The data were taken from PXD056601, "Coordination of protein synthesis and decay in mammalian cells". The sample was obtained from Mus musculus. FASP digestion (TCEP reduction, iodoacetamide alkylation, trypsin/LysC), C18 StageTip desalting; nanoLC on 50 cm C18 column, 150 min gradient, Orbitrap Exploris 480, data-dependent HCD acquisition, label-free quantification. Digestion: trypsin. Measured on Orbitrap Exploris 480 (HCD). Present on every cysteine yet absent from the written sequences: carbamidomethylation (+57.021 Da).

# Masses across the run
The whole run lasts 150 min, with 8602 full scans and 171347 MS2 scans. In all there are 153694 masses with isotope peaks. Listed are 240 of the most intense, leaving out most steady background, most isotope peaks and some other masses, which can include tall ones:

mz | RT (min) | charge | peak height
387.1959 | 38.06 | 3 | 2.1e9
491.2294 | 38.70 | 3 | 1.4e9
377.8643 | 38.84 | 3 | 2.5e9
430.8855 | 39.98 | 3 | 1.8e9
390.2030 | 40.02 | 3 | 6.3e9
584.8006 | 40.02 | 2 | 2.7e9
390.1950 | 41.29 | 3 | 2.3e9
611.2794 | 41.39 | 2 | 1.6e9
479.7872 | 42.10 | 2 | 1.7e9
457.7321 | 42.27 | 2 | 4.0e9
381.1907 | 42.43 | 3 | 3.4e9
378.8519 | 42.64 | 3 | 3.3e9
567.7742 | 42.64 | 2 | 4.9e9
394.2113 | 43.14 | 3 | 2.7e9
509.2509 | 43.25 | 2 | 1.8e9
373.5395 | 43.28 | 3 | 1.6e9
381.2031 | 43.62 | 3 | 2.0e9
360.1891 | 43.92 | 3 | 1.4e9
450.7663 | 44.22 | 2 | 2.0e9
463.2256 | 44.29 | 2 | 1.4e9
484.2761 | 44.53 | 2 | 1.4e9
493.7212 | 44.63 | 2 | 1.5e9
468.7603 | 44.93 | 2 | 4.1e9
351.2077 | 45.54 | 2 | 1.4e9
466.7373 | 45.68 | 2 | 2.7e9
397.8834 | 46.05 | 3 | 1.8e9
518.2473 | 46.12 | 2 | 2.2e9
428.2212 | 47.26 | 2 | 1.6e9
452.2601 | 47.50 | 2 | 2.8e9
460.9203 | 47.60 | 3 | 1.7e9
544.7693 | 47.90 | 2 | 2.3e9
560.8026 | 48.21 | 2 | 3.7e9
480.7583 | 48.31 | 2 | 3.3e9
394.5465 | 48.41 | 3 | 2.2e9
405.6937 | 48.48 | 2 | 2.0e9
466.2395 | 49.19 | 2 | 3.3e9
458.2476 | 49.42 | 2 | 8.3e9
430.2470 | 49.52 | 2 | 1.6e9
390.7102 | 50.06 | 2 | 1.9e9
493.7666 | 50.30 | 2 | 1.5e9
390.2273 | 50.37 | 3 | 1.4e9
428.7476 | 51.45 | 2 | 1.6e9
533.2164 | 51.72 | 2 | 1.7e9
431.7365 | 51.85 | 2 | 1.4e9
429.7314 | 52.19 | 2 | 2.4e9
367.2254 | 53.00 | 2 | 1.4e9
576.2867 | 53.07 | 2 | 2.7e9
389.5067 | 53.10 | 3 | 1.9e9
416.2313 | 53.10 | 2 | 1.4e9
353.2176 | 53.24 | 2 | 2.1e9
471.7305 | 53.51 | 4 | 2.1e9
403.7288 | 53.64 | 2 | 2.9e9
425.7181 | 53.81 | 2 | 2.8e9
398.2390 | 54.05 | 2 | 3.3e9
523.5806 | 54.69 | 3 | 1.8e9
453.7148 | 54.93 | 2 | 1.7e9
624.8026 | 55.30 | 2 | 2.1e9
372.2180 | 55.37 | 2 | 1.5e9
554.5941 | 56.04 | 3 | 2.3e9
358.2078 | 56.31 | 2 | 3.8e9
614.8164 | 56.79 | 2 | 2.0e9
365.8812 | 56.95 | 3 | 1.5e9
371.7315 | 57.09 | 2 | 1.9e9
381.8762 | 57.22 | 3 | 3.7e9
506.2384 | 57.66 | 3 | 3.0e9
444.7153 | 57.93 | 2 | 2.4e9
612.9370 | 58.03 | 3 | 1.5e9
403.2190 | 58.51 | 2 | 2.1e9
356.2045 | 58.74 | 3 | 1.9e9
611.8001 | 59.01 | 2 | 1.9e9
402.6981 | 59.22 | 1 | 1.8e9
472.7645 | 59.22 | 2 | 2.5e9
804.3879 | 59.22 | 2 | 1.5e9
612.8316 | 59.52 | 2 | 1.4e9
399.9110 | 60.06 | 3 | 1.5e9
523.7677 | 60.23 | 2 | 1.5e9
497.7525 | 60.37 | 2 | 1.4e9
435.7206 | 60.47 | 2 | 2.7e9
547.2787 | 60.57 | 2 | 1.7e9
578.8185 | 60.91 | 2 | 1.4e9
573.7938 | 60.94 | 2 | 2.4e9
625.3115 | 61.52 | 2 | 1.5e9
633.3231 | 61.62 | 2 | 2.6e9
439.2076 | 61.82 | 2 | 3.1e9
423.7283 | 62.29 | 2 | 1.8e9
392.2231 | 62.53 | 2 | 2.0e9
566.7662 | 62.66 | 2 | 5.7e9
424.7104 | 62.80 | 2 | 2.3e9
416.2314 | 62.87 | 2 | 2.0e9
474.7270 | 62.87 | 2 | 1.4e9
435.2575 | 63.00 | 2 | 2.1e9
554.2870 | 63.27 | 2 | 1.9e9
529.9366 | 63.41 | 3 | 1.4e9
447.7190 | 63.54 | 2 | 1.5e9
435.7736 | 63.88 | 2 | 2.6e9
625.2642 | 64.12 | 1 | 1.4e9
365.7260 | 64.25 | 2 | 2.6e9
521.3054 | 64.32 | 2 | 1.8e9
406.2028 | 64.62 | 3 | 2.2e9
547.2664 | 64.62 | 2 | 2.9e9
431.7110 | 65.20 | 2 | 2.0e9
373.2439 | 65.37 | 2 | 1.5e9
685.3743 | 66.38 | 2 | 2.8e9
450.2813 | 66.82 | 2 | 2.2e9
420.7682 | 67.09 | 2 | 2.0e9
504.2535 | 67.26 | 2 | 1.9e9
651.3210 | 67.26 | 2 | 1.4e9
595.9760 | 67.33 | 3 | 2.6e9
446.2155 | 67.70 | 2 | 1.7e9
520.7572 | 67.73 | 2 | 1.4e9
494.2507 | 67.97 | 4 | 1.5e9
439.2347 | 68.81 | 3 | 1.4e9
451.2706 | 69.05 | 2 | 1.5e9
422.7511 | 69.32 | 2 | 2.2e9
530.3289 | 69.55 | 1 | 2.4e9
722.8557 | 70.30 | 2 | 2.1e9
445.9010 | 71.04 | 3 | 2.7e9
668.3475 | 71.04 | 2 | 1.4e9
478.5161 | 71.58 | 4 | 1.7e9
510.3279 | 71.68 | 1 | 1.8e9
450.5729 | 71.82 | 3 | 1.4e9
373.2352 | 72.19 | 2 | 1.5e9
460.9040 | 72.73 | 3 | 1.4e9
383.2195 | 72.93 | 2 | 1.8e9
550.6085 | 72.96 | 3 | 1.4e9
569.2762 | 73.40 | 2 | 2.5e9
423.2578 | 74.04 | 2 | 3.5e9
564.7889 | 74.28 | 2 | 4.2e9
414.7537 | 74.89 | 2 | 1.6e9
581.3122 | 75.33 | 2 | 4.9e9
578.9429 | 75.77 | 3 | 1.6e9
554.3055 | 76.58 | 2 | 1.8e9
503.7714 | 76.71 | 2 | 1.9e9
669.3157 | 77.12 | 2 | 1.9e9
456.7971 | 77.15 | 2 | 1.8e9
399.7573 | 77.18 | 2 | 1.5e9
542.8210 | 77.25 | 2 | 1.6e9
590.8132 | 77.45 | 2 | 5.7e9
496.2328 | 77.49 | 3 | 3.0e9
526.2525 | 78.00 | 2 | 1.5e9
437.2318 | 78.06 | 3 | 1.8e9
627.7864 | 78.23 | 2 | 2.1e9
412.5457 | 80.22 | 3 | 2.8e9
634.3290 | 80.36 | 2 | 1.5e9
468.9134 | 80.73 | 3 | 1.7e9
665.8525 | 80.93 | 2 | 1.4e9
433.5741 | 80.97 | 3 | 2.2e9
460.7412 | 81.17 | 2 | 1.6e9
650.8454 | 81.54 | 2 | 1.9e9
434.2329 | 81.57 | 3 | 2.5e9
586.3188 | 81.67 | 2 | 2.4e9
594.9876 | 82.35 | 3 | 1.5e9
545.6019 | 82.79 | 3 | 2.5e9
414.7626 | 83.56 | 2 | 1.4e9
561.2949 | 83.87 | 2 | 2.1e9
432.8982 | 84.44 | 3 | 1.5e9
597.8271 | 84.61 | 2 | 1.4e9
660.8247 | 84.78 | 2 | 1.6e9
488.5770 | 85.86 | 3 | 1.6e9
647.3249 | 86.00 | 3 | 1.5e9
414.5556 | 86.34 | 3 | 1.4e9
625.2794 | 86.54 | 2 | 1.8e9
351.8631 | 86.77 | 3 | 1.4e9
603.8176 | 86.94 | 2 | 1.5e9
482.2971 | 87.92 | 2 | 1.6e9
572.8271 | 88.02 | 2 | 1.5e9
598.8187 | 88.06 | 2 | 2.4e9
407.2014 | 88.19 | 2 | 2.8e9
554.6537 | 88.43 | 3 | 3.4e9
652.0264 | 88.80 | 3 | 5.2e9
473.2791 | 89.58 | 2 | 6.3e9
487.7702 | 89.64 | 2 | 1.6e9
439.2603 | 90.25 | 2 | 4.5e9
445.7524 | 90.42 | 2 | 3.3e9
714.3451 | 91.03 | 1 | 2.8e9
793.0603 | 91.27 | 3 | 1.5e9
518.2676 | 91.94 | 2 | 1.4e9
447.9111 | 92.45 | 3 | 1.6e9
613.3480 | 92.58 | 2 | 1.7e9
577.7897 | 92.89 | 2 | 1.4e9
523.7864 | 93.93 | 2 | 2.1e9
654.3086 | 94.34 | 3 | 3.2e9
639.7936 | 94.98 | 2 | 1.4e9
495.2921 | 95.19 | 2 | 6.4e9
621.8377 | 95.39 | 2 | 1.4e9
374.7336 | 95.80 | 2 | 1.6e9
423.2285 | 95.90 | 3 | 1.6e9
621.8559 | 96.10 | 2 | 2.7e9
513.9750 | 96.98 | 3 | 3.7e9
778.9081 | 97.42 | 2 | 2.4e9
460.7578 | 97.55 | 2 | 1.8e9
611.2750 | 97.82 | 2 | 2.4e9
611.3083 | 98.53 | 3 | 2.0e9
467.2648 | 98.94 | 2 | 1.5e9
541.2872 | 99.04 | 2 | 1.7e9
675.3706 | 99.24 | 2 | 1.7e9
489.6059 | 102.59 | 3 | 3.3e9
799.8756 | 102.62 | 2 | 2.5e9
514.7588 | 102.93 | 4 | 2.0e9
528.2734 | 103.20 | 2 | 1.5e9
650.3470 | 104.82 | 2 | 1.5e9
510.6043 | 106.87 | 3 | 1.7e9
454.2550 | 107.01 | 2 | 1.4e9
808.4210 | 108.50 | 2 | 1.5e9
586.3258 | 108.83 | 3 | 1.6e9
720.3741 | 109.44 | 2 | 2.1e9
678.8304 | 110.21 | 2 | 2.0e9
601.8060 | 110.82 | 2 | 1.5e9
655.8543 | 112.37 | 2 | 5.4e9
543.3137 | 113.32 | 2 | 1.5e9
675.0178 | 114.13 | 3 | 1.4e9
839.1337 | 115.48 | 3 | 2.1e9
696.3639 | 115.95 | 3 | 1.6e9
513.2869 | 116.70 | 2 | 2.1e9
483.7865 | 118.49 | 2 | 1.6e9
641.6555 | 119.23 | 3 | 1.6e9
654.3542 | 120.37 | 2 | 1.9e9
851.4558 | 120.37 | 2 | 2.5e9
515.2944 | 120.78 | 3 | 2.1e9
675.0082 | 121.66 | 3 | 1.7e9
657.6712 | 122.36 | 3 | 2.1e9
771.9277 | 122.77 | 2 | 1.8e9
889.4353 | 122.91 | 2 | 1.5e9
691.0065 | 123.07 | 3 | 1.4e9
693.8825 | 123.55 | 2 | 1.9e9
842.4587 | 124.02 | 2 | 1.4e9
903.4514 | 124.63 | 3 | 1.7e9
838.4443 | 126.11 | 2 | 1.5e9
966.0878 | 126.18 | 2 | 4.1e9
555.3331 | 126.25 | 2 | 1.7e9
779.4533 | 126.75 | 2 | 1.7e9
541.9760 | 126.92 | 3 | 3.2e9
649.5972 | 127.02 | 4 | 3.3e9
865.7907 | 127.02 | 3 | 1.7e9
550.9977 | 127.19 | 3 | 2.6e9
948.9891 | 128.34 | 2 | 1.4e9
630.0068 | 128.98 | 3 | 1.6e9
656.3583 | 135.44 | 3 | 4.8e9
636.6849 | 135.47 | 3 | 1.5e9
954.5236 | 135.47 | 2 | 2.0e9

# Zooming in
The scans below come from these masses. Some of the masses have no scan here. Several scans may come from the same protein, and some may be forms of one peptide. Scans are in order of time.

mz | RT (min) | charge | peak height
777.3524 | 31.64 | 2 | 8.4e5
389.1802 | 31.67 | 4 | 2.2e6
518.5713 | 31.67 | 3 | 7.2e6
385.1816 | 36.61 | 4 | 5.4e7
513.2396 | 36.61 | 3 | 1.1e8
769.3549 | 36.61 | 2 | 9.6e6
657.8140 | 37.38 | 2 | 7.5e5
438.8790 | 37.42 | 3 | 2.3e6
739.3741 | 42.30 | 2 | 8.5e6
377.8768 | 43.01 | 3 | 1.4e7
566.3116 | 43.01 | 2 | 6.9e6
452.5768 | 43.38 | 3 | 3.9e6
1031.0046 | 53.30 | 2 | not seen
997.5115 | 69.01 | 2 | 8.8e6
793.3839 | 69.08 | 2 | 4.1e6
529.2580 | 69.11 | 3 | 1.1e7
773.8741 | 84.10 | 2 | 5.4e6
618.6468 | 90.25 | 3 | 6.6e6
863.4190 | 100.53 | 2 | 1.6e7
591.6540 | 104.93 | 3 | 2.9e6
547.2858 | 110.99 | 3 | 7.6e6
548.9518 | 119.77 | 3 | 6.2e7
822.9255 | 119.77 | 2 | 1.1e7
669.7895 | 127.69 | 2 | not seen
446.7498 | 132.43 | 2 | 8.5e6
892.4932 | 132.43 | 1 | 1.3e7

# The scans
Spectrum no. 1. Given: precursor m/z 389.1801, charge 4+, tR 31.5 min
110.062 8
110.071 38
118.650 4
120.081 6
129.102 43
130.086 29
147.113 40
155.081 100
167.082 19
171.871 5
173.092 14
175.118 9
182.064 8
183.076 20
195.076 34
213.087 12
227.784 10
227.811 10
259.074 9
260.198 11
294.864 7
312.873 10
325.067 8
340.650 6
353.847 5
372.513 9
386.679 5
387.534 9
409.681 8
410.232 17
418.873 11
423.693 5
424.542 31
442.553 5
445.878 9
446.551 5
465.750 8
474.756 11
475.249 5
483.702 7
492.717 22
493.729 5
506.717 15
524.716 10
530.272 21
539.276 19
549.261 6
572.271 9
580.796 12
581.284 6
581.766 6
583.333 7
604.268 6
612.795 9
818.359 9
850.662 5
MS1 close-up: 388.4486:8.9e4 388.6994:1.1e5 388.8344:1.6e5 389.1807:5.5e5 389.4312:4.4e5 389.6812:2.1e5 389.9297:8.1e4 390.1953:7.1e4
Possible sequences:
#1 EAEM(+15.99)EEHREHIK (prob. 99%)
Peak assignments: 110.071 imm. H, 129.102 y1-H2O, 130.086 y1-NH3, 147.113 y1, 173.092 a2, 183.076 b2-H2O, 260.198 y2, 410.232 y6++, 465.750 y7-H2O++, 474.756 y7++, 530.272 y8-H2O++, 539.276 y8++, 580.796 y9-CH4SO++, 612.795 y9++

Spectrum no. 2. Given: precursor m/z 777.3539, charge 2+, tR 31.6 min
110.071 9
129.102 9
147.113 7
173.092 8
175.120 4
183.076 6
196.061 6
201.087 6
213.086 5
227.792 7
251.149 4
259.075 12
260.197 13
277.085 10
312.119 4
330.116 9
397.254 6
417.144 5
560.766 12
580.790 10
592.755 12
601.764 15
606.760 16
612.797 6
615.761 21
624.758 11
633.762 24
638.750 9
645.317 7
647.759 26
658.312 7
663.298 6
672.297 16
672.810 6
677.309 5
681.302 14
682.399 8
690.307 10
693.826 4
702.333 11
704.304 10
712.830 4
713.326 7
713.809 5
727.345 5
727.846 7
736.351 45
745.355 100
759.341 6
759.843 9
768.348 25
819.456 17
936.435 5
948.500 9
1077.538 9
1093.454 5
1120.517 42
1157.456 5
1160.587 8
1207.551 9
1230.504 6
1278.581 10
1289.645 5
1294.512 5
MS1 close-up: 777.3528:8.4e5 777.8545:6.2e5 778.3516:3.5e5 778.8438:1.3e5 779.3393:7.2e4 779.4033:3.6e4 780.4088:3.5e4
The same neutral mass as scan 1, at another charge and at about the same time. Recurring here: that scan's y1, y2 and y9++.
Possible sequences:
#1 EAEM(+15.99)EEHREHIK (prob. 99%)
Peak assignments: 110.071 imm. H, 129.102 y1-H2O, 147.113 y1, 173.092 a2, 183.076 b2-H2O, 201.087 b2, 260.197 y2, 312.119 b3-H2O, 397.254 y3, 580.790 y9-CH4SO++, 612.797 y9++, 638.750 b10-H2O++, 645.317 y10-CH4SO++, 647.759 b10++, 677.309 y10++, 682.399 y5, 704.304 b11++, 712.830 y11++, 745.355 precursor-CH4SO++, 768.348 precursor-H2O++, 819.456 y6, 948.500 y7, 1077.538 y8, 1093.454 b9-CH4SO, 1157.456 b9, 1160.587 y9-CH4SO, 1207.551 y9-NH3, 1294.512 b10

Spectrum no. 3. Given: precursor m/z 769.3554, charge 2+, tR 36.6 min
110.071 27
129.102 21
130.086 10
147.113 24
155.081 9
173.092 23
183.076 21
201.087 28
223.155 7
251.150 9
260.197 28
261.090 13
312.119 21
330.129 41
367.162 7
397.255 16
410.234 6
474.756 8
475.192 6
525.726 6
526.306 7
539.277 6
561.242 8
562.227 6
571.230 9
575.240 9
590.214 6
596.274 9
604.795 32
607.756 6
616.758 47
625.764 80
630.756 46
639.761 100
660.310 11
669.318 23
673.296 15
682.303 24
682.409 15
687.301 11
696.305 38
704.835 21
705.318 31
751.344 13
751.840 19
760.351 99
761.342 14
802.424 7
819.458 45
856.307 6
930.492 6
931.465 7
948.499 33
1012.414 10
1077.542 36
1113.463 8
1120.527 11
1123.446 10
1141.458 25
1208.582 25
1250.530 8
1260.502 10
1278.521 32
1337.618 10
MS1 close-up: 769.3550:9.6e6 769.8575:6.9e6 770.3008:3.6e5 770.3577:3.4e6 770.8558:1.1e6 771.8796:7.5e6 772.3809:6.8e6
Against scan 1, this peptide measures about 16.00 Da lighter. Shared peaks include that scan's y1, y2, y6++, y7++ and y8++. Moved by the same mass, divided by the ion's charge: that scan's y9++ to 604.795.
Possible sequences:
#1 EAEMEEHREHIK (prob. 99%)
Peak assignments: 110.071 imm. H, 129.102 y1-H2O, 130.086 y1-NH3, 147.113 y1, 173.092 a2, 183.076 b2-H2O, 201.087 b2, 223.155 internal-HI-CO, 251.150 internal-HI, 260.197 y2, 261.090 internal-EM, 312.119 b3-H2O, 330.129 b3, 397.255 y3, 410.234 y6++, 474.756 y7++, 539.277 y8++, 562.227 b9-H2O++, 571.230 b9++, 590.214 b5, 604.795 y9++, 630.756 b10-H2O++, 639.761 b10++, 660.310 y10-H2O++, 669.318 y10++, 687.301 b11-H2O++, 696.305 b11++, 704.835 y11++, 760.351 precursor-H2O++, 802.424 y6-NH3, 819.458 y6, 856.307 b7, 930.492 y7-H2O, 931.465 y7-NH3, 948.499 y7, 1012.414 b8, 1077.542 y8, 1113.463 a9, 1123.446 b9-H2O, 1141.458 b9, 1208.582 y9, 1260.502 b10-H2O, 1278.521 b10, 1337.618 y10

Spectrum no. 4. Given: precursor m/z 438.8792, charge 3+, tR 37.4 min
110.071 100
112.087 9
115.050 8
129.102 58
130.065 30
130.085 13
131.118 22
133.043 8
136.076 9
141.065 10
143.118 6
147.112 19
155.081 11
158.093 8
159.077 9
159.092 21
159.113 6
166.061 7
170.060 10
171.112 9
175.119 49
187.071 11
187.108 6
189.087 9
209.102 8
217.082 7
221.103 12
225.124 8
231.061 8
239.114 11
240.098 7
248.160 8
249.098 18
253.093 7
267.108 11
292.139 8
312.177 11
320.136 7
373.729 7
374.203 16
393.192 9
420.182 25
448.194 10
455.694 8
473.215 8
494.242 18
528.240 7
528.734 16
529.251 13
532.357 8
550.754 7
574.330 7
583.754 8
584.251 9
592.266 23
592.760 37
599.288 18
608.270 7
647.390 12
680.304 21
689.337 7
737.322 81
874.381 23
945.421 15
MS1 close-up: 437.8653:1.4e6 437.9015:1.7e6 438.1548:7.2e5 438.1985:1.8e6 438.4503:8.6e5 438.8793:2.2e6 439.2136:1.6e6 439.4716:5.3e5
Possible sequences:
#1 LQQAHGGETSMR (prob. 99%)
Peak assignments: 110.071 imm. H, 112.087 imm. R-NH3, 115.050 internal-GG, 158.093 y1-NH3, 159.077 internal-GE-CO, 175.119 y1, 187.071 internal-GE, 189.087 internal-TS, 209.102 internal-AH, 225.124 b2-NH3, 239.114 y4-NH3++, 393.192 y3, 473.215 y9++, 494.242 y4, 528.240 y10-H2O++, 528.734 y10-NH3++, 592.266 y11-H2O++, 592.760 y11-NH3++, 680.304 y6, 737.322 y7, 874.381 y8, 945.421 y9

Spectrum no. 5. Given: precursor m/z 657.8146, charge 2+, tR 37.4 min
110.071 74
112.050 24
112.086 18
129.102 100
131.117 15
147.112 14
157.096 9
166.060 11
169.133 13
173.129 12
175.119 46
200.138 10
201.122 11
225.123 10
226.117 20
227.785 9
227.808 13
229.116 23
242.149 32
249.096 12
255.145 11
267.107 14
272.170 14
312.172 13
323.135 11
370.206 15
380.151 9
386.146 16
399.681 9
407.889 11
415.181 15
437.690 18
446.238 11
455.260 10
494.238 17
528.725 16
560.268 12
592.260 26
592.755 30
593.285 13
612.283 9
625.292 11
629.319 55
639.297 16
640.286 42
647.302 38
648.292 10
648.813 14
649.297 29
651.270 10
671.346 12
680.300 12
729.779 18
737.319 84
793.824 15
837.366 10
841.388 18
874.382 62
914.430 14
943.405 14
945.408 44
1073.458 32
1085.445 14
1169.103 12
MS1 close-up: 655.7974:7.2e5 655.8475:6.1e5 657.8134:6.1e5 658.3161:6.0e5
Same neutral mass as scan 4, at another charge and at about the same time. Shared peaks include scan 4's y1, y4, y6, y7, y8 and y9.
Possible sequences:
#1 LQQAHGGETSMR (prob. 99%)
Peak assignments: 110.071 imm. H, 112.086 imm. R-NH3, 175.119 y1, 225.123 b2-NH3, 242.149 b2, 370.206 b3, 437.690 y8++, 494.238 y4, 528.725 y10-NH3++, 592.260 y11-H2O++, 592.755 y11-NH3++, 648.813 precursor-H2O++, 649.297 precursor-NH3++, 680.300 y6, 737.319 y7, 874.382 y8, 945.408 y9, 1073.458 y10

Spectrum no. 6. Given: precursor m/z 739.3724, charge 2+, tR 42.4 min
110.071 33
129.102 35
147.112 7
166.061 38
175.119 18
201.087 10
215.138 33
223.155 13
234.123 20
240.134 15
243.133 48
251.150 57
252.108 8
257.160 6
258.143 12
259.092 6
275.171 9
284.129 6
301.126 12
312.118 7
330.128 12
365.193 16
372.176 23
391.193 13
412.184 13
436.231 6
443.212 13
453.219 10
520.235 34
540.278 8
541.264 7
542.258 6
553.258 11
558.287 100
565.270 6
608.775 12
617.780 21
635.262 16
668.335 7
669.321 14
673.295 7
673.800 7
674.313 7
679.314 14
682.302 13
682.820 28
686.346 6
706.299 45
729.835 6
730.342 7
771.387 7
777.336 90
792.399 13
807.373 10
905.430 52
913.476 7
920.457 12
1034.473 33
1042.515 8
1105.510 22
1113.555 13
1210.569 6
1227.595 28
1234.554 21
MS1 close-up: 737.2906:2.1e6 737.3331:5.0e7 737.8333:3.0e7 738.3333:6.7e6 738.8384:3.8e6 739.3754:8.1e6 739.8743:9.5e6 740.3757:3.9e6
Possible sequences:
#1 IHNAENIQPGEQK (prob. 99%)
Peak assignments: 110.071 imm. H, 129.102 y1-H2O, 147.112 y1, 223.155 a2, 251.150 b2, 257.160 y2-H2O, 258.143 y2-NH3, 275.171 y2, 365.193 b3, 412.184 internal-QPGE, 436.231 b4, 540.278 y5-H2O, 541.264 y5-NH3, 558.287 y5, 565.270 b5, 668.335 y6-H2O, 669.321 y6-NH3, 674.313 y12-NH3++, 679.314 b6, 686.346 y6, 792.399 b7, 913.476 y8, 920.457 b8, 1042.515 y9, 1113.555 y10, 1210.569 y11-NH3, 1227.595 y11
Likely interfering peptide: LEEAEKAADESER (2+), giving 175.119 y1, 243.133 b2, 372.176 b3, 391.193 y3, 443.212 b4, 520.235 y4, 635.262 y5, 706.299 y6, 771.387 b7, 777.336 y7, 905.430 y8, 1034.473 y9, 1105.510 y10, 1234.554 y11

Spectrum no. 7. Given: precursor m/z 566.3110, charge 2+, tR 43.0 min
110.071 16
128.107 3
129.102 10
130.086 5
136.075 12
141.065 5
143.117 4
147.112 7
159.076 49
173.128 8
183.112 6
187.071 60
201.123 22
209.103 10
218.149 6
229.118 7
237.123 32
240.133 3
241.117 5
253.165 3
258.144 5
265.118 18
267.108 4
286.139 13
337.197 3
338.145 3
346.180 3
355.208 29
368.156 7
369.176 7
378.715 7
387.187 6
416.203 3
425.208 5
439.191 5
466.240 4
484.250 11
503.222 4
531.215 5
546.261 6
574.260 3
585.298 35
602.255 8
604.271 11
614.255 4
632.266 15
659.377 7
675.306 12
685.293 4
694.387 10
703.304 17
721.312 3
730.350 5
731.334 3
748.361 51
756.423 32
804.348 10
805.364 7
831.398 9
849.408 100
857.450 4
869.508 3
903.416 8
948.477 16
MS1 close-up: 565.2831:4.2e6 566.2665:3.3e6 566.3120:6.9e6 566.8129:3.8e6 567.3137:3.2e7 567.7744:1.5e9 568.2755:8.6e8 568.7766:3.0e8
Possible sequences:
#1 IRPTPEYQK (prob. 90%)
Peak assignments: 129.102 y1-H2O, 130.086 y1-NH3, 136.075 imm. Y, 147.112 y1, 253.165 b2-NH3, 258.144 y2-NH3, 484.250 b8-H2O++, 694.387 b6, 748.361 y6-NH3, 857.450 b7
Likely interfering peptide: EVVEEAENGR (2+), giving 229.118 b2, 346.180 y3, 546.261 y5, 675.306 y6, 804.348 y7, 903.416 y8

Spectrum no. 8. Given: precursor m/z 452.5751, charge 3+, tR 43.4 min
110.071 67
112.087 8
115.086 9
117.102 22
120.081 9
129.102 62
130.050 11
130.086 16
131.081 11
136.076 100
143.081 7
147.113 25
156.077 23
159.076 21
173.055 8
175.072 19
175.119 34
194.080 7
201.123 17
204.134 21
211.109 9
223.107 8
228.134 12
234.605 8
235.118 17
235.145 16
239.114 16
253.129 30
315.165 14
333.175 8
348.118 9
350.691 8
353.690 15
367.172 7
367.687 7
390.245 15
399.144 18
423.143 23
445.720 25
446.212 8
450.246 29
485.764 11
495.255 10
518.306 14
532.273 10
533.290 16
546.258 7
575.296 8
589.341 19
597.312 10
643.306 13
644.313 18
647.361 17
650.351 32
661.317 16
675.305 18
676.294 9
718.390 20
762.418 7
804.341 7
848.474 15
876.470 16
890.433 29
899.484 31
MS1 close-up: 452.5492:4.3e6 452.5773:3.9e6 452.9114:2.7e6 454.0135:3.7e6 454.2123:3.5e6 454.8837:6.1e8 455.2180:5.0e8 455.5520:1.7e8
Possible sequences:
#1 VQSAAPARPGPAPH (prob. 99%)
Peak assignments: 110.071 imm. H, 112.087 imm. R-NH3, 156.077 y1, 211.109 b2-NH3, 228.134 b2, 235.118 y2-H2O, 253.129 y2, 315.165 b3, 450.246 y9++, 485.764 y10++, 575.296 y6, 899.484 y9

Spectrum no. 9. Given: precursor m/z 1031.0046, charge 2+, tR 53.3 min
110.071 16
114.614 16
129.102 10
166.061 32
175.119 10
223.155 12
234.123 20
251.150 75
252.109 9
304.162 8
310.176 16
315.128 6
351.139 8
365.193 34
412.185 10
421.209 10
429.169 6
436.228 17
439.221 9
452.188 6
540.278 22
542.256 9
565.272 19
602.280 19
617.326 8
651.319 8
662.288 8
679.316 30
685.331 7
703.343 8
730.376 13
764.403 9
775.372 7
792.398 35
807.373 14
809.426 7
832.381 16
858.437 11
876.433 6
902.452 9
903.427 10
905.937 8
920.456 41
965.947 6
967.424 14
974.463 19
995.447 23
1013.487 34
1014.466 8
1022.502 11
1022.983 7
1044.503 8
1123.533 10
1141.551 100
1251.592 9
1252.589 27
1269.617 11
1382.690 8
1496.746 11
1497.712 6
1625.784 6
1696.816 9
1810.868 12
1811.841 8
Compared with scan 6, this peptide measures about 583.26 Da heavier. Shared peaks include scan 6's b2, b3, b4, b5, b6, b7 and b8. Shifted by that mass: that scan's y1 to 730.376 (y5 here), y2 to 858.437 (y6 here), y5 to 1141.551 (y9 here), y6 to 1269.617 (y10 here), y8 to 1496.746 (y12 here).
Possible sequences:
#1 IHNAENIQPGEQKYEYK (prob. 99%)
Peak assignments: 110.071 imm. H, 129.102 y1-H2O, 223.155 a2, 251.150 b2, 252.109 internal-HN, 310.176 y2, 315.128 internal-NAE, 365.193 b3, 412.185 internal-QPGE, 421.209 y3-H2O, 436.228 b4, 439.221 y3, 452.188 internal-HNAE, 540.278 internal-PGEQK, 565.272 b5, 602.280 y4, 651.319 a6, 662.288 b6-NH3, 679.316 b6, 703.343 internal-PGEQKY, 730.376 y5, 764.403 a7, 775.372 b7-NH3, 792.398 b7, 858.437 y6, 902.452 b8-H2O, 903.427 b8-NH3, 905.937 y15++, 920.456 b8, 965.947 y16-NH3++, 974.463 y16++, 1022.502 precursor-NH3++, 1044.503 y8, 1123.533 y9-H2O, 1141.551 y9, 1251.592 y10-H2O, 1252.589 y10-NH3, 1269.617 y10, 1382.690 y11, 1496.746 y12, 1625.784 y13, 1696.816 y14, 1810.868 y15

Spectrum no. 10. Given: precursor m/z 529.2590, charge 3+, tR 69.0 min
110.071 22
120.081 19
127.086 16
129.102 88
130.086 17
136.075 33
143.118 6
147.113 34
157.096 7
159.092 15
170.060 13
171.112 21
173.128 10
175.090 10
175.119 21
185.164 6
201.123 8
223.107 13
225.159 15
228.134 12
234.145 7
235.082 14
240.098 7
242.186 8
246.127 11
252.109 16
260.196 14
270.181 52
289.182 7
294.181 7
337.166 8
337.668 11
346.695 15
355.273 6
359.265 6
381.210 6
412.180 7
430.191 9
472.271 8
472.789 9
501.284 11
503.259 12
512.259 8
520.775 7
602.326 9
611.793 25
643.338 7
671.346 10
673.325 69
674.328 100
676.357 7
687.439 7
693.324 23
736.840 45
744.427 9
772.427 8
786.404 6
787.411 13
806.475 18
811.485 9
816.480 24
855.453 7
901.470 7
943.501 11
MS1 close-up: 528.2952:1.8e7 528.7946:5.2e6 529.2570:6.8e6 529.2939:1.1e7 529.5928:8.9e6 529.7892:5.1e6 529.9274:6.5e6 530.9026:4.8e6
Possible sequences:
#1 ISYSQEADDRVFR (prob. 99%)
Peak assignments: 120.081 imm. F, 136.075 imm. Y, 173.128 a2, 175.119 y1, 201.123 b2, 289.182 y4++, 346.695 y5++, 611.793 y10++, 693.324 y11++, 736.840 y12++

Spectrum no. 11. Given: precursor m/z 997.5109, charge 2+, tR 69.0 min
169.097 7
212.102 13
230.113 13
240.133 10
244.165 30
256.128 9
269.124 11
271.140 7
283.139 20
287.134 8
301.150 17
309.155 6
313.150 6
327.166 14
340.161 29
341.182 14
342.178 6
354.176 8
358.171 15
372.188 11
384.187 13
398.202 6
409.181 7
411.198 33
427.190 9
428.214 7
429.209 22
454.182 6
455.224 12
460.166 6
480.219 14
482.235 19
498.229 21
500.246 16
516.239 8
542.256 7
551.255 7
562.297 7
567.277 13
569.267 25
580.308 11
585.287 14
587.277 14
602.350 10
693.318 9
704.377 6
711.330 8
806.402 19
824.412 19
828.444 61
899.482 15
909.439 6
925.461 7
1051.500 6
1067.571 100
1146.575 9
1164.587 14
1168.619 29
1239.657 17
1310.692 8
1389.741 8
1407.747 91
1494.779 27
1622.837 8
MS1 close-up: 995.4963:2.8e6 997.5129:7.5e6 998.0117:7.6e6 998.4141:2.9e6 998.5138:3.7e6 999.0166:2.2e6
Possible sequences:
#1 AASAAGASPAATPAAPESGTIPK (prob. 99%)
Peak assignments: 169.097 internal-PA, 212.102 b3-H2O, 230.113 b3, 240.133 internal-PAA, 244.165 y2, 256.128 internal-ASP, 271.140 internal-AAGA, 283.139 b4-H2O, 287.134 internal-SAAG, 301.150 b4, 313.150 internal-GASP, 327.166 internal-ASPA, 341.182 internal-PAAT, 354.176 b5-H2O, 372.188 b5, 411.198 b6-H2O, 429.209 b6, 482.235 b7-H2O, 500.246 b7, 569.267 b8-H2O, 585.287 internal-PESGTI, 587.277 b8, 602.350 y6, 704.377 y15++, 828.444 y8, 899.482 y9, 909.439 b12-H2O, 1067.571 y11, 1168.619 y12, 1239.657 y13, 1310.692 y14, 1389.741 y15-H2O, 1407.747 y15, 1494.779 y16, 1622.837 y18

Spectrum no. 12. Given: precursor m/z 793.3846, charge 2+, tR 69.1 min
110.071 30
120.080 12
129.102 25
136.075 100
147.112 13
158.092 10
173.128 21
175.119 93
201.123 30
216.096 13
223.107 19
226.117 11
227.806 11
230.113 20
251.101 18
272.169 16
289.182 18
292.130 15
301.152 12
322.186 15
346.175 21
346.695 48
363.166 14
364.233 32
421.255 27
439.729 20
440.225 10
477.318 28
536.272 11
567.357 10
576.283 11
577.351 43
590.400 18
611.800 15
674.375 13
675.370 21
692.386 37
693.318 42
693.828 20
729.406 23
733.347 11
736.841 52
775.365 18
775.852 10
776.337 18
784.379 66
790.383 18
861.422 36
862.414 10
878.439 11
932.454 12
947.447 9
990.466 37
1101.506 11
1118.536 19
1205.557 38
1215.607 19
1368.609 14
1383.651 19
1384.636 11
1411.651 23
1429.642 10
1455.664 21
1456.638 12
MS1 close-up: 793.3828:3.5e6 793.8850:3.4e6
The same neutral mass as scan 10, in a different charge state and at about the same time. Recurring here: scan 10's b2, y1, y10++, y11++ and y12++.
Possible sequences:
#1 ISYSQEADDRVFR (prob. 99%)
Peak assignments: 120.080 imm. F, 136.075 imm. Y, 158.092 y1-NH3, 173.128 a2, 175.119 y1, 201.123 b2, 216.096 internal-SQ, 223.107 internal-SY-CO, 251.101 internal-SY, 322.186 y2, 346.175 b3-H2O, 421.255 y3, 439.729 y7++, 577.351 y4, 611.800 y10++, 674.375 y5-H2O, 675.370 y5-NH3, 692.386 y5, 693.318 y11++, 736.841 y12++, 784.379 precursor-H2O++, 790.383 y6-NH3, 861.422 y7-NH3, 878.439 y7, 990.466 y8-NH3, 1118.536 y9-NH3, 1205.557 y10-NH3, 1368.609 y11-NH3, 1383.651 a12, 1411.651 b12, 1455.664 y12-NH3

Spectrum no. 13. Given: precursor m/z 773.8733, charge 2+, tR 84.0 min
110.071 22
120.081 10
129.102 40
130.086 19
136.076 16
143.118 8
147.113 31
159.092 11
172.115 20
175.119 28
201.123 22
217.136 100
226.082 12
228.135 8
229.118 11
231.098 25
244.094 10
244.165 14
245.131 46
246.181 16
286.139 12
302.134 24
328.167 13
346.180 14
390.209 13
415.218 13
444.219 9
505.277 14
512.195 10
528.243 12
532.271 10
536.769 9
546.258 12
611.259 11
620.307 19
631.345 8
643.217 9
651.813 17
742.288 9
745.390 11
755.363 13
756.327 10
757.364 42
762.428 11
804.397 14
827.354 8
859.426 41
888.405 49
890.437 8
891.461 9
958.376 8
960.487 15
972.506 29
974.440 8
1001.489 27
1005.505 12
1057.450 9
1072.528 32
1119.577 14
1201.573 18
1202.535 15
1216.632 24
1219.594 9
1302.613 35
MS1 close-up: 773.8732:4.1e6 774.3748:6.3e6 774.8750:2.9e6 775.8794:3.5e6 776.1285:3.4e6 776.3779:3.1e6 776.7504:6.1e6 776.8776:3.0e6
Possible sequences:
#1 MLTEAIMHDCVVK (prob. 99%)
Peak assignments: 110.071 imm. H, 129.102 y1-H2O, 130.086 y1-NH3, 147.113 y1, 217.136 a2, 231.098 internal-TE, 245.131 b2, 246.181 y2, 302.134 internal-TEA, 328.167 b3-H2O, 346.180 b3, 415.218 internal-LTEA, 505.277 y4, 512.195 internal-HDCV, 528.243 b5-H2O, 536.769 y9++, 546.258 b5, 620.307 y5, 651.813 y11++, 757.364 y6, 888.405 y7, 1001.489 y8, 1072.528 y9, 1201.573 y10, 1302.613 y11

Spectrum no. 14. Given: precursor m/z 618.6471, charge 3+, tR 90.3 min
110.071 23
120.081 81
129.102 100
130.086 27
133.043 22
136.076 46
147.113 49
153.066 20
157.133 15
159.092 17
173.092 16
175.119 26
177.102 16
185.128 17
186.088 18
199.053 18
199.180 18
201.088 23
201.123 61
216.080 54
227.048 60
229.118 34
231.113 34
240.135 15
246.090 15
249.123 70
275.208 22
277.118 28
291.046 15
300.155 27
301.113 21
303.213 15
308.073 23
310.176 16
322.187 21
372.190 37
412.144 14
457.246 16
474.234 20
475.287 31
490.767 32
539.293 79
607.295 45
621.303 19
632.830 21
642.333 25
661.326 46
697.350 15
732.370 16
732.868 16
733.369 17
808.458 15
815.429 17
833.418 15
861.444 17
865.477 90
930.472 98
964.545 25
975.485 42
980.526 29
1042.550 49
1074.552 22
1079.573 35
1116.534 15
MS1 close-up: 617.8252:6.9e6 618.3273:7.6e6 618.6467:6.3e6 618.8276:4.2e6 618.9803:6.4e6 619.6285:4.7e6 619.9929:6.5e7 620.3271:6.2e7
Possible sequences:
#1 EFLAEGQDVGSFVAEKK (prob. 99%)
Peak assignments: 120.081 imm. F, 129.102 y1-H2O, 130.086 y1-NH3, 147.113 y1, 249.123 a2, 275.208 y2, 277.118 b2, 300.155 internal-VAE, 301.113 internal-GQD, 372.190 b3-H2O, 475.287 y4, 632.830 y12++, 697.350 y13++, 732.868 y14++, 733.369 y14++ isotope, 808.458 y7, 865.477 y8, 964.545 y9, 1079.573 y10
Likely interfering peptide: CM(+15.99)PTFQFYK (2+), giving 308.073 b2, 310.176 y2, 457.246 y3, 732.370 y5, 833.418 y6, 930.472 y7

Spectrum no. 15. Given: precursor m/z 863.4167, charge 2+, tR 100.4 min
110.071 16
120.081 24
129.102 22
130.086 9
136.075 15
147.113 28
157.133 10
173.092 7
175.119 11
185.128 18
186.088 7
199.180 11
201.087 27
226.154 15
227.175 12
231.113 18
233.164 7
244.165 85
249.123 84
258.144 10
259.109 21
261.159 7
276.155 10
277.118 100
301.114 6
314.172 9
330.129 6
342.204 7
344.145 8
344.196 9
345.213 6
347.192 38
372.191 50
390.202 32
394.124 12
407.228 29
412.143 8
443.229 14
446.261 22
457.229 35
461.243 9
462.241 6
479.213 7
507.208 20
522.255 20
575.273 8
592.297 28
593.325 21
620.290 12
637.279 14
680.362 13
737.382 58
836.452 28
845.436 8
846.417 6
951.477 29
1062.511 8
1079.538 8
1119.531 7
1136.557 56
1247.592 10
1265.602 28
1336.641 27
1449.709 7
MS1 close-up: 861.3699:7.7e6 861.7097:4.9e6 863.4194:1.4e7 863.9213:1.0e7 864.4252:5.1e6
Relative to scan 14, the neutral mass is about 128.10 Da lighter. The peaks in common include that scan's b2 and y1. Shifted by that mass: that scan's y4 to 347.192 (y3 here), y7 to 680.362 (y6 here), y8 to 737.382 (y7 here), y9 to 836.452 (y8 here), y10 to 951.477 (y9 here).
Possible sequences:
#1 EFLAEGQDVGSFVAEK (prob. 99%)
Peak assignments: 120.081 imm. F, 129.102 y1-H2O, 130.086 y1-NH3, 147.113 y1, 157.133 internal-LA-CO, 173.092 internal-AE-CO, 185.128 internal-LA, 186.088 internal-GQ, 201.087 internal-AE, 233.164 internal-FL-CO, 249.123 a2, 258.144 y2-H2O, 259.109 b2-H2O, 261.159 internal-FL, 276.155 y2, 277.118 b2, 301.114 internal-GQD, 314.172 internal-LAE, 347.192 y3, 372.191 b3-H2O, 390.202 b3, 443.229 b4-H2O, 446.261 y4, 461.243 b4, 593.325 y5, 680.362 y6, 737.382 y7, 836.452 y8, 951.477 y9, 1062.511 y10-NH3, 1079.538 y10, 1119.531 y11-NH3, 1136.557 y11, 1247.592 y12-H2O, 1265.602 y12, 1336.641 y13, 1449.709 y14

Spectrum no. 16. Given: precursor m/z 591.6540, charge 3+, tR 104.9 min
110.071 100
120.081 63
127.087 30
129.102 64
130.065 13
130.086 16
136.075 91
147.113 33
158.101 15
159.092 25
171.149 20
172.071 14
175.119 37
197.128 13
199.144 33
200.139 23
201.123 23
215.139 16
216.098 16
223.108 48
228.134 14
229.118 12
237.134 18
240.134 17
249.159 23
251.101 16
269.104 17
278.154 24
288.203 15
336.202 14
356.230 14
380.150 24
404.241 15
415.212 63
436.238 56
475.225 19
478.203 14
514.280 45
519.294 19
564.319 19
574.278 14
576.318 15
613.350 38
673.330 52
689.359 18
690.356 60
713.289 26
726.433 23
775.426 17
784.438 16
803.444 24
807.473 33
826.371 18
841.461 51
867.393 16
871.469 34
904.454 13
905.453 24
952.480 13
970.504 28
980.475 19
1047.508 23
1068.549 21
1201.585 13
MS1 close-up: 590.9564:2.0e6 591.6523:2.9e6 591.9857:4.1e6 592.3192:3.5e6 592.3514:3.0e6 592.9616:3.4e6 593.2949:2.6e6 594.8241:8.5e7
Possible sequences:
#1 KNIYGNIEDLVVHMK (prob. 90%)
Peak assignments: 110.071 imm. H, 129.102 y1-H2O, 130.086 y1-NH3, 136.075 imm. Y, 147.113 y1, 171.149 internal-VV-CO, 172.071 internal-GN, 199.144 internal-VV, 200.139 internal-NI-CO, 201.123 internal-DL-CO, 228.134 internal-NI, 229.118 internal-DL, 237.134 internal-VH, 278.154 y2, 336.202 internal-VVH, 356.230 b3, 415.212 y3, 514.280 y4, 519.294 b4, 576.318 b5, 613.350 y5, 673.330 b6-NH3, 690.356 b6, 726.433 y6, 803.444 b7, 841.461 y7, 970.504 y8, 1047.508 b9

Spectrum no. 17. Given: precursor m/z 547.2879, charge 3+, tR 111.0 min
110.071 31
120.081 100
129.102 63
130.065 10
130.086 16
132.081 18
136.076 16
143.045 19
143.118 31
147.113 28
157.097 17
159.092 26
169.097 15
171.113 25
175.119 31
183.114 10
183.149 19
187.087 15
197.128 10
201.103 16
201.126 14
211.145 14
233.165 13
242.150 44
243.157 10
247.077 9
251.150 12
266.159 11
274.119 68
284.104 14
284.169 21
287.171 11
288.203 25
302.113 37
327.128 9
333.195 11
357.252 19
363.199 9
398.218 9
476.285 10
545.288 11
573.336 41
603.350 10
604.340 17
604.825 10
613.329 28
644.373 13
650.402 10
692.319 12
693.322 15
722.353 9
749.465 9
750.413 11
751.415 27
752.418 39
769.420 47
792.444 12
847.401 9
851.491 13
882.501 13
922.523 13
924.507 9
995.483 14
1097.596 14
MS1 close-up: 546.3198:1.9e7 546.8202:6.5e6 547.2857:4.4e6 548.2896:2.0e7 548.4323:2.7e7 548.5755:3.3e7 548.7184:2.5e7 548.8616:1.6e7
Possible sequences:
#1 DWIQNTLGVSLEHK (prob. 99%)
Peak assignments: 110.071 imm. H, 129.102 y1-H2O, 130.086 y1-NH3, 147.113 y1, 159.092 imm. W, 266.159 y2-H2O, 274.119 a2, 284.104 b2-H2O, 284.169 y2, 302.113 b2, 613.329 y5, 751.415 y7-H2O, 769.420 y7, 882.501 y8, 1097.596 y10

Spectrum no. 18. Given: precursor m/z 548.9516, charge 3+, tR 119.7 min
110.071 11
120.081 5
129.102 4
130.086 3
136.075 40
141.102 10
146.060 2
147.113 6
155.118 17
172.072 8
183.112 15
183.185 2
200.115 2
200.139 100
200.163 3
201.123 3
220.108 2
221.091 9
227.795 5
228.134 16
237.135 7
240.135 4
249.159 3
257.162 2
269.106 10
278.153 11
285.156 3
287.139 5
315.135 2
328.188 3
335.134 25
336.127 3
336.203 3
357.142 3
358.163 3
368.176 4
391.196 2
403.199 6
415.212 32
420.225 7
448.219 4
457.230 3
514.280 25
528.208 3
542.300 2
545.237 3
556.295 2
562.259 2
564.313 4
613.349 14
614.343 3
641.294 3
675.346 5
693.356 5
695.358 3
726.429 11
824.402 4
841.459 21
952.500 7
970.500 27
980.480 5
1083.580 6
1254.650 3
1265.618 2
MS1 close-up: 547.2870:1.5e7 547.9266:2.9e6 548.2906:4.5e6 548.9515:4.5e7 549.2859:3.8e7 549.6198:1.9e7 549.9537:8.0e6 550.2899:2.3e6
Against scan 16, the neutral mass is about 128.11 Da lighter. Shared peaks include scan 16's y1, y2, y3, y4, y5, y6, y7 and y8. Shifted by that mass: scan 16's b4 to 391.196 (b3 here), b5 to 448.219 (b4 here), b6 to 562.259 (b5 here), b7 to 675.346 (b6 here).
Possible sequences:
#1 NIYGNIEDLVVHMK (prob. 99%)
Peak assignments: 110.071 imm. H, 129.102 y1-H2O, 130.086 y1-NH3, 136.075 imm. Y, 147.113 y1, 172.072 internal-GN, 200.139 a2, 221.091 internal-YG, 228.134 b2, 237.135 internal-VH, 269.106 internal-HM, 278.153 y2, 285.156 internal-GNI, 328.188 internal-DLV, 335.134 internal-YGN, 336.203 internal-VVH, 358.163 internal-IED, 368.176 internal-VHM, 391.196 b3, 415.212 y3, 420.225 a4, 448.219 b4, 457.230 internal-EDLV, 514.280 y4, 542.300 y9++, 545.237 b5-NH3, 562.259 b5, 613.349 y5, 675.346 b6, 726.429 y6, 841.459 y7, 970.500 y8, 1083.580 y9, 1254.650 y11

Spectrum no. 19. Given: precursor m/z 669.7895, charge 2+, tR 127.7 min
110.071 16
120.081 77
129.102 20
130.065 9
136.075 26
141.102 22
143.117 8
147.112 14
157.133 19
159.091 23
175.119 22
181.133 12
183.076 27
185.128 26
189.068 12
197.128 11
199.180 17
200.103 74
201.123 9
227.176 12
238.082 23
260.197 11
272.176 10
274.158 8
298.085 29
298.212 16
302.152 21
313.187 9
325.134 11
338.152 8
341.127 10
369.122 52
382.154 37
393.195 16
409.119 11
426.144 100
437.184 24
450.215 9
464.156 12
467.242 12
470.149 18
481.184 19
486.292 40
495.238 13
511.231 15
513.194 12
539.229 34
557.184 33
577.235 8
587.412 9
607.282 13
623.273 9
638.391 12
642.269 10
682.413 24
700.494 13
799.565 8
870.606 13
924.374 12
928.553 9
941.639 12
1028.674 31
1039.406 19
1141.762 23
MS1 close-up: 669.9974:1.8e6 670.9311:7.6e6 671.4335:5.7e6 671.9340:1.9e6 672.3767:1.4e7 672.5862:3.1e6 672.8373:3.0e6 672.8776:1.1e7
Possible sequences:
#1 LWDWDMWMR (prob. 90%)
Peak assignments: 159.091 imm. W, 175.119 y1, 272.176 a2, 623.273 y4, 924.374 y6, 1039.406 y7

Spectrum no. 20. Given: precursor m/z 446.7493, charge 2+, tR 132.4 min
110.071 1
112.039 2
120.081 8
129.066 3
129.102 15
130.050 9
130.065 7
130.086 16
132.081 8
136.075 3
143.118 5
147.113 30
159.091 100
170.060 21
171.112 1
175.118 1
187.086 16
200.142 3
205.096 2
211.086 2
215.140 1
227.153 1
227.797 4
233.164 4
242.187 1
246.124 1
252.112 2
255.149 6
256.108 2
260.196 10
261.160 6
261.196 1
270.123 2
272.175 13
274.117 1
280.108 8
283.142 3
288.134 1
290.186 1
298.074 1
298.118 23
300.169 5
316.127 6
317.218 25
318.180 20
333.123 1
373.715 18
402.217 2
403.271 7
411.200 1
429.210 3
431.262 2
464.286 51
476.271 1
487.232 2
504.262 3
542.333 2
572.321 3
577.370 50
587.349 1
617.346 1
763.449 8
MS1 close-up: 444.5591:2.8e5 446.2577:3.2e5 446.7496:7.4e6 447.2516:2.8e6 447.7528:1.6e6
Possible sequences:
#1 (+42.01)-SWLFGIK (prob. 99%)
Peak assignments: 120.081 imm. F, 129.102 y1-H2O, 130.050 b1, 130.086 y1-NH3, 143.118 internal-GI-CO, 147.113 y1, 159.091 imm. W, 171.112 internal-GI, 205.096 internal-FG, 233.164 internal-LF-CO, 242.187 y2-H2O, 260.196 y2, 261.160 internal-LF, 272.175 internal-WL-CO, 288.134 a2, 298.118 b2-H2O, 300.169 internal-WL, 316.127 b2, 317.218 y3, 318.180 internal-LFG, 373.715 y6-NH3++, 411.200 b3-H2O, 429.210 b3, 431.262 internal-LFGI, 464.286 y4, 504.262 internal-WLFG, 577.370 y5, 763.449 y6

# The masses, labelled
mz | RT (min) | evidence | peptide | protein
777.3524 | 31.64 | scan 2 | EAEM(+15.99)EEHREHIK | Eif4g1
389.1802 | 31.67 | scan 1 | EAEM(+15.99)EEHREHIK | Eif4g1
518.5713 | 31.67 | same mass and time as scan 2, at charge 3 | EAEM(+15.99)EEHREHIK | Eif4g1
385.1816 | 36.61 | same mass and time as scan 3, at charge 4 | EAEMEEHREHIK | Eif4g1
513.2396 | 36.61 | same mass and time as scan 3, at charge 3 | EAEMEEHREHIK | Eif4g1
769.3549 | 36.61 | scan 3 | EAEMEEHREHIK | Eif4g1
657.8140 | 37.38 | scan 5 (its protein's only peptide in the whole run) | LQQAHGGETSMR | Ambra1 (rests on one peptide)
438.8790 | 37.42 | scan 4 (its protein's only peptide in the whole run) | LQQAHGGETSMR | Ambra1 (rests on one peptide)
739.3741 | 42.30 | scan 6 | IHNAENIQPGEQK | Eif4g1
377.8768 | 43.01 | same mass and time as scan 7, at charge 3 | IRPTPEYQK | Agps
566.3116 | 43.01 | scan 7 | IRPTPEYQK | Agps
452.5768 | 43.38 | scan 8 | VQSAAPARPGPAPH | Eif4g1
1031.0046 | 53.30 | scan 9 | IHNAENIQPGEQKYEYK | Eif4g1
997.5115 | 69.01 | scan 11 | AASAAGASPAATPAAPESGTIPK | Agps
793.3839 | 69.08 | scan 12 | ISYSQEADDRVFR | Agps
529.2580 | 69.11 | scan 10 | ISYSQEADDRVFR | Agps
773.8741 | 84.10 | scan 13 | MLTEAIMHDCVVK | Eif4g1 (or a close relative)
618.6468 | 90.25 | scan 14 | EFLAEGQDVGSFVAEKK | Eif4g1
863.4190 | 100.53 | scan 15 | EFLAEGQDVGSFVAEK | Eif4g1
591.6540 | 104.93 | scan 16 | KNIYGNIEDLVVHMK | Agps
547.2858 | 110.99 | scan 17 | DWIQNTLGVSLEHK | Agps
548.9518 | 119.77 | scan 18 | NIYGNIEDLVVHMK | Agps
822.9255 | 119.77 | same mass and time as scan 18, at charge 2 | NIYGNIEDLVVHMK | Agps
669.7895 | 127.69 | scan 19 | LWDWDMWMR | Pomgnt1
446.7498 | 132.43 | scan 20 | (+42.01)-SWLFGIK | Atad3a
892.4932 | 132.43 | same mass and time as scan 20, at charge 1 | (+42.01)-SWLFGIK | Atad3a

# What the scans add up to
- Scans 1, 2, 3, 6, 8, 9, 13, 14 and 15: 7 peptides of Eukaryotic translation initiation factor 4 gamma 1 (Eif4g1, Q6NZJ6). These scans cover residues 73-86, 585-601, 914-926, 1012-1023 and 1405-1421 of its 1600 residues. 1 of the peptides could also come from a close relative.
- Scans 7, 10, 11, 12, 16, 17 and 18: 6 peptides of Alkyldihydroxyacetonephosphate synthase, peroxisomal (Agps, Q8C0I1). These scans cover residues 50-72, 117-130, 160-172, 310-324 and 368-376 of its 645 residues.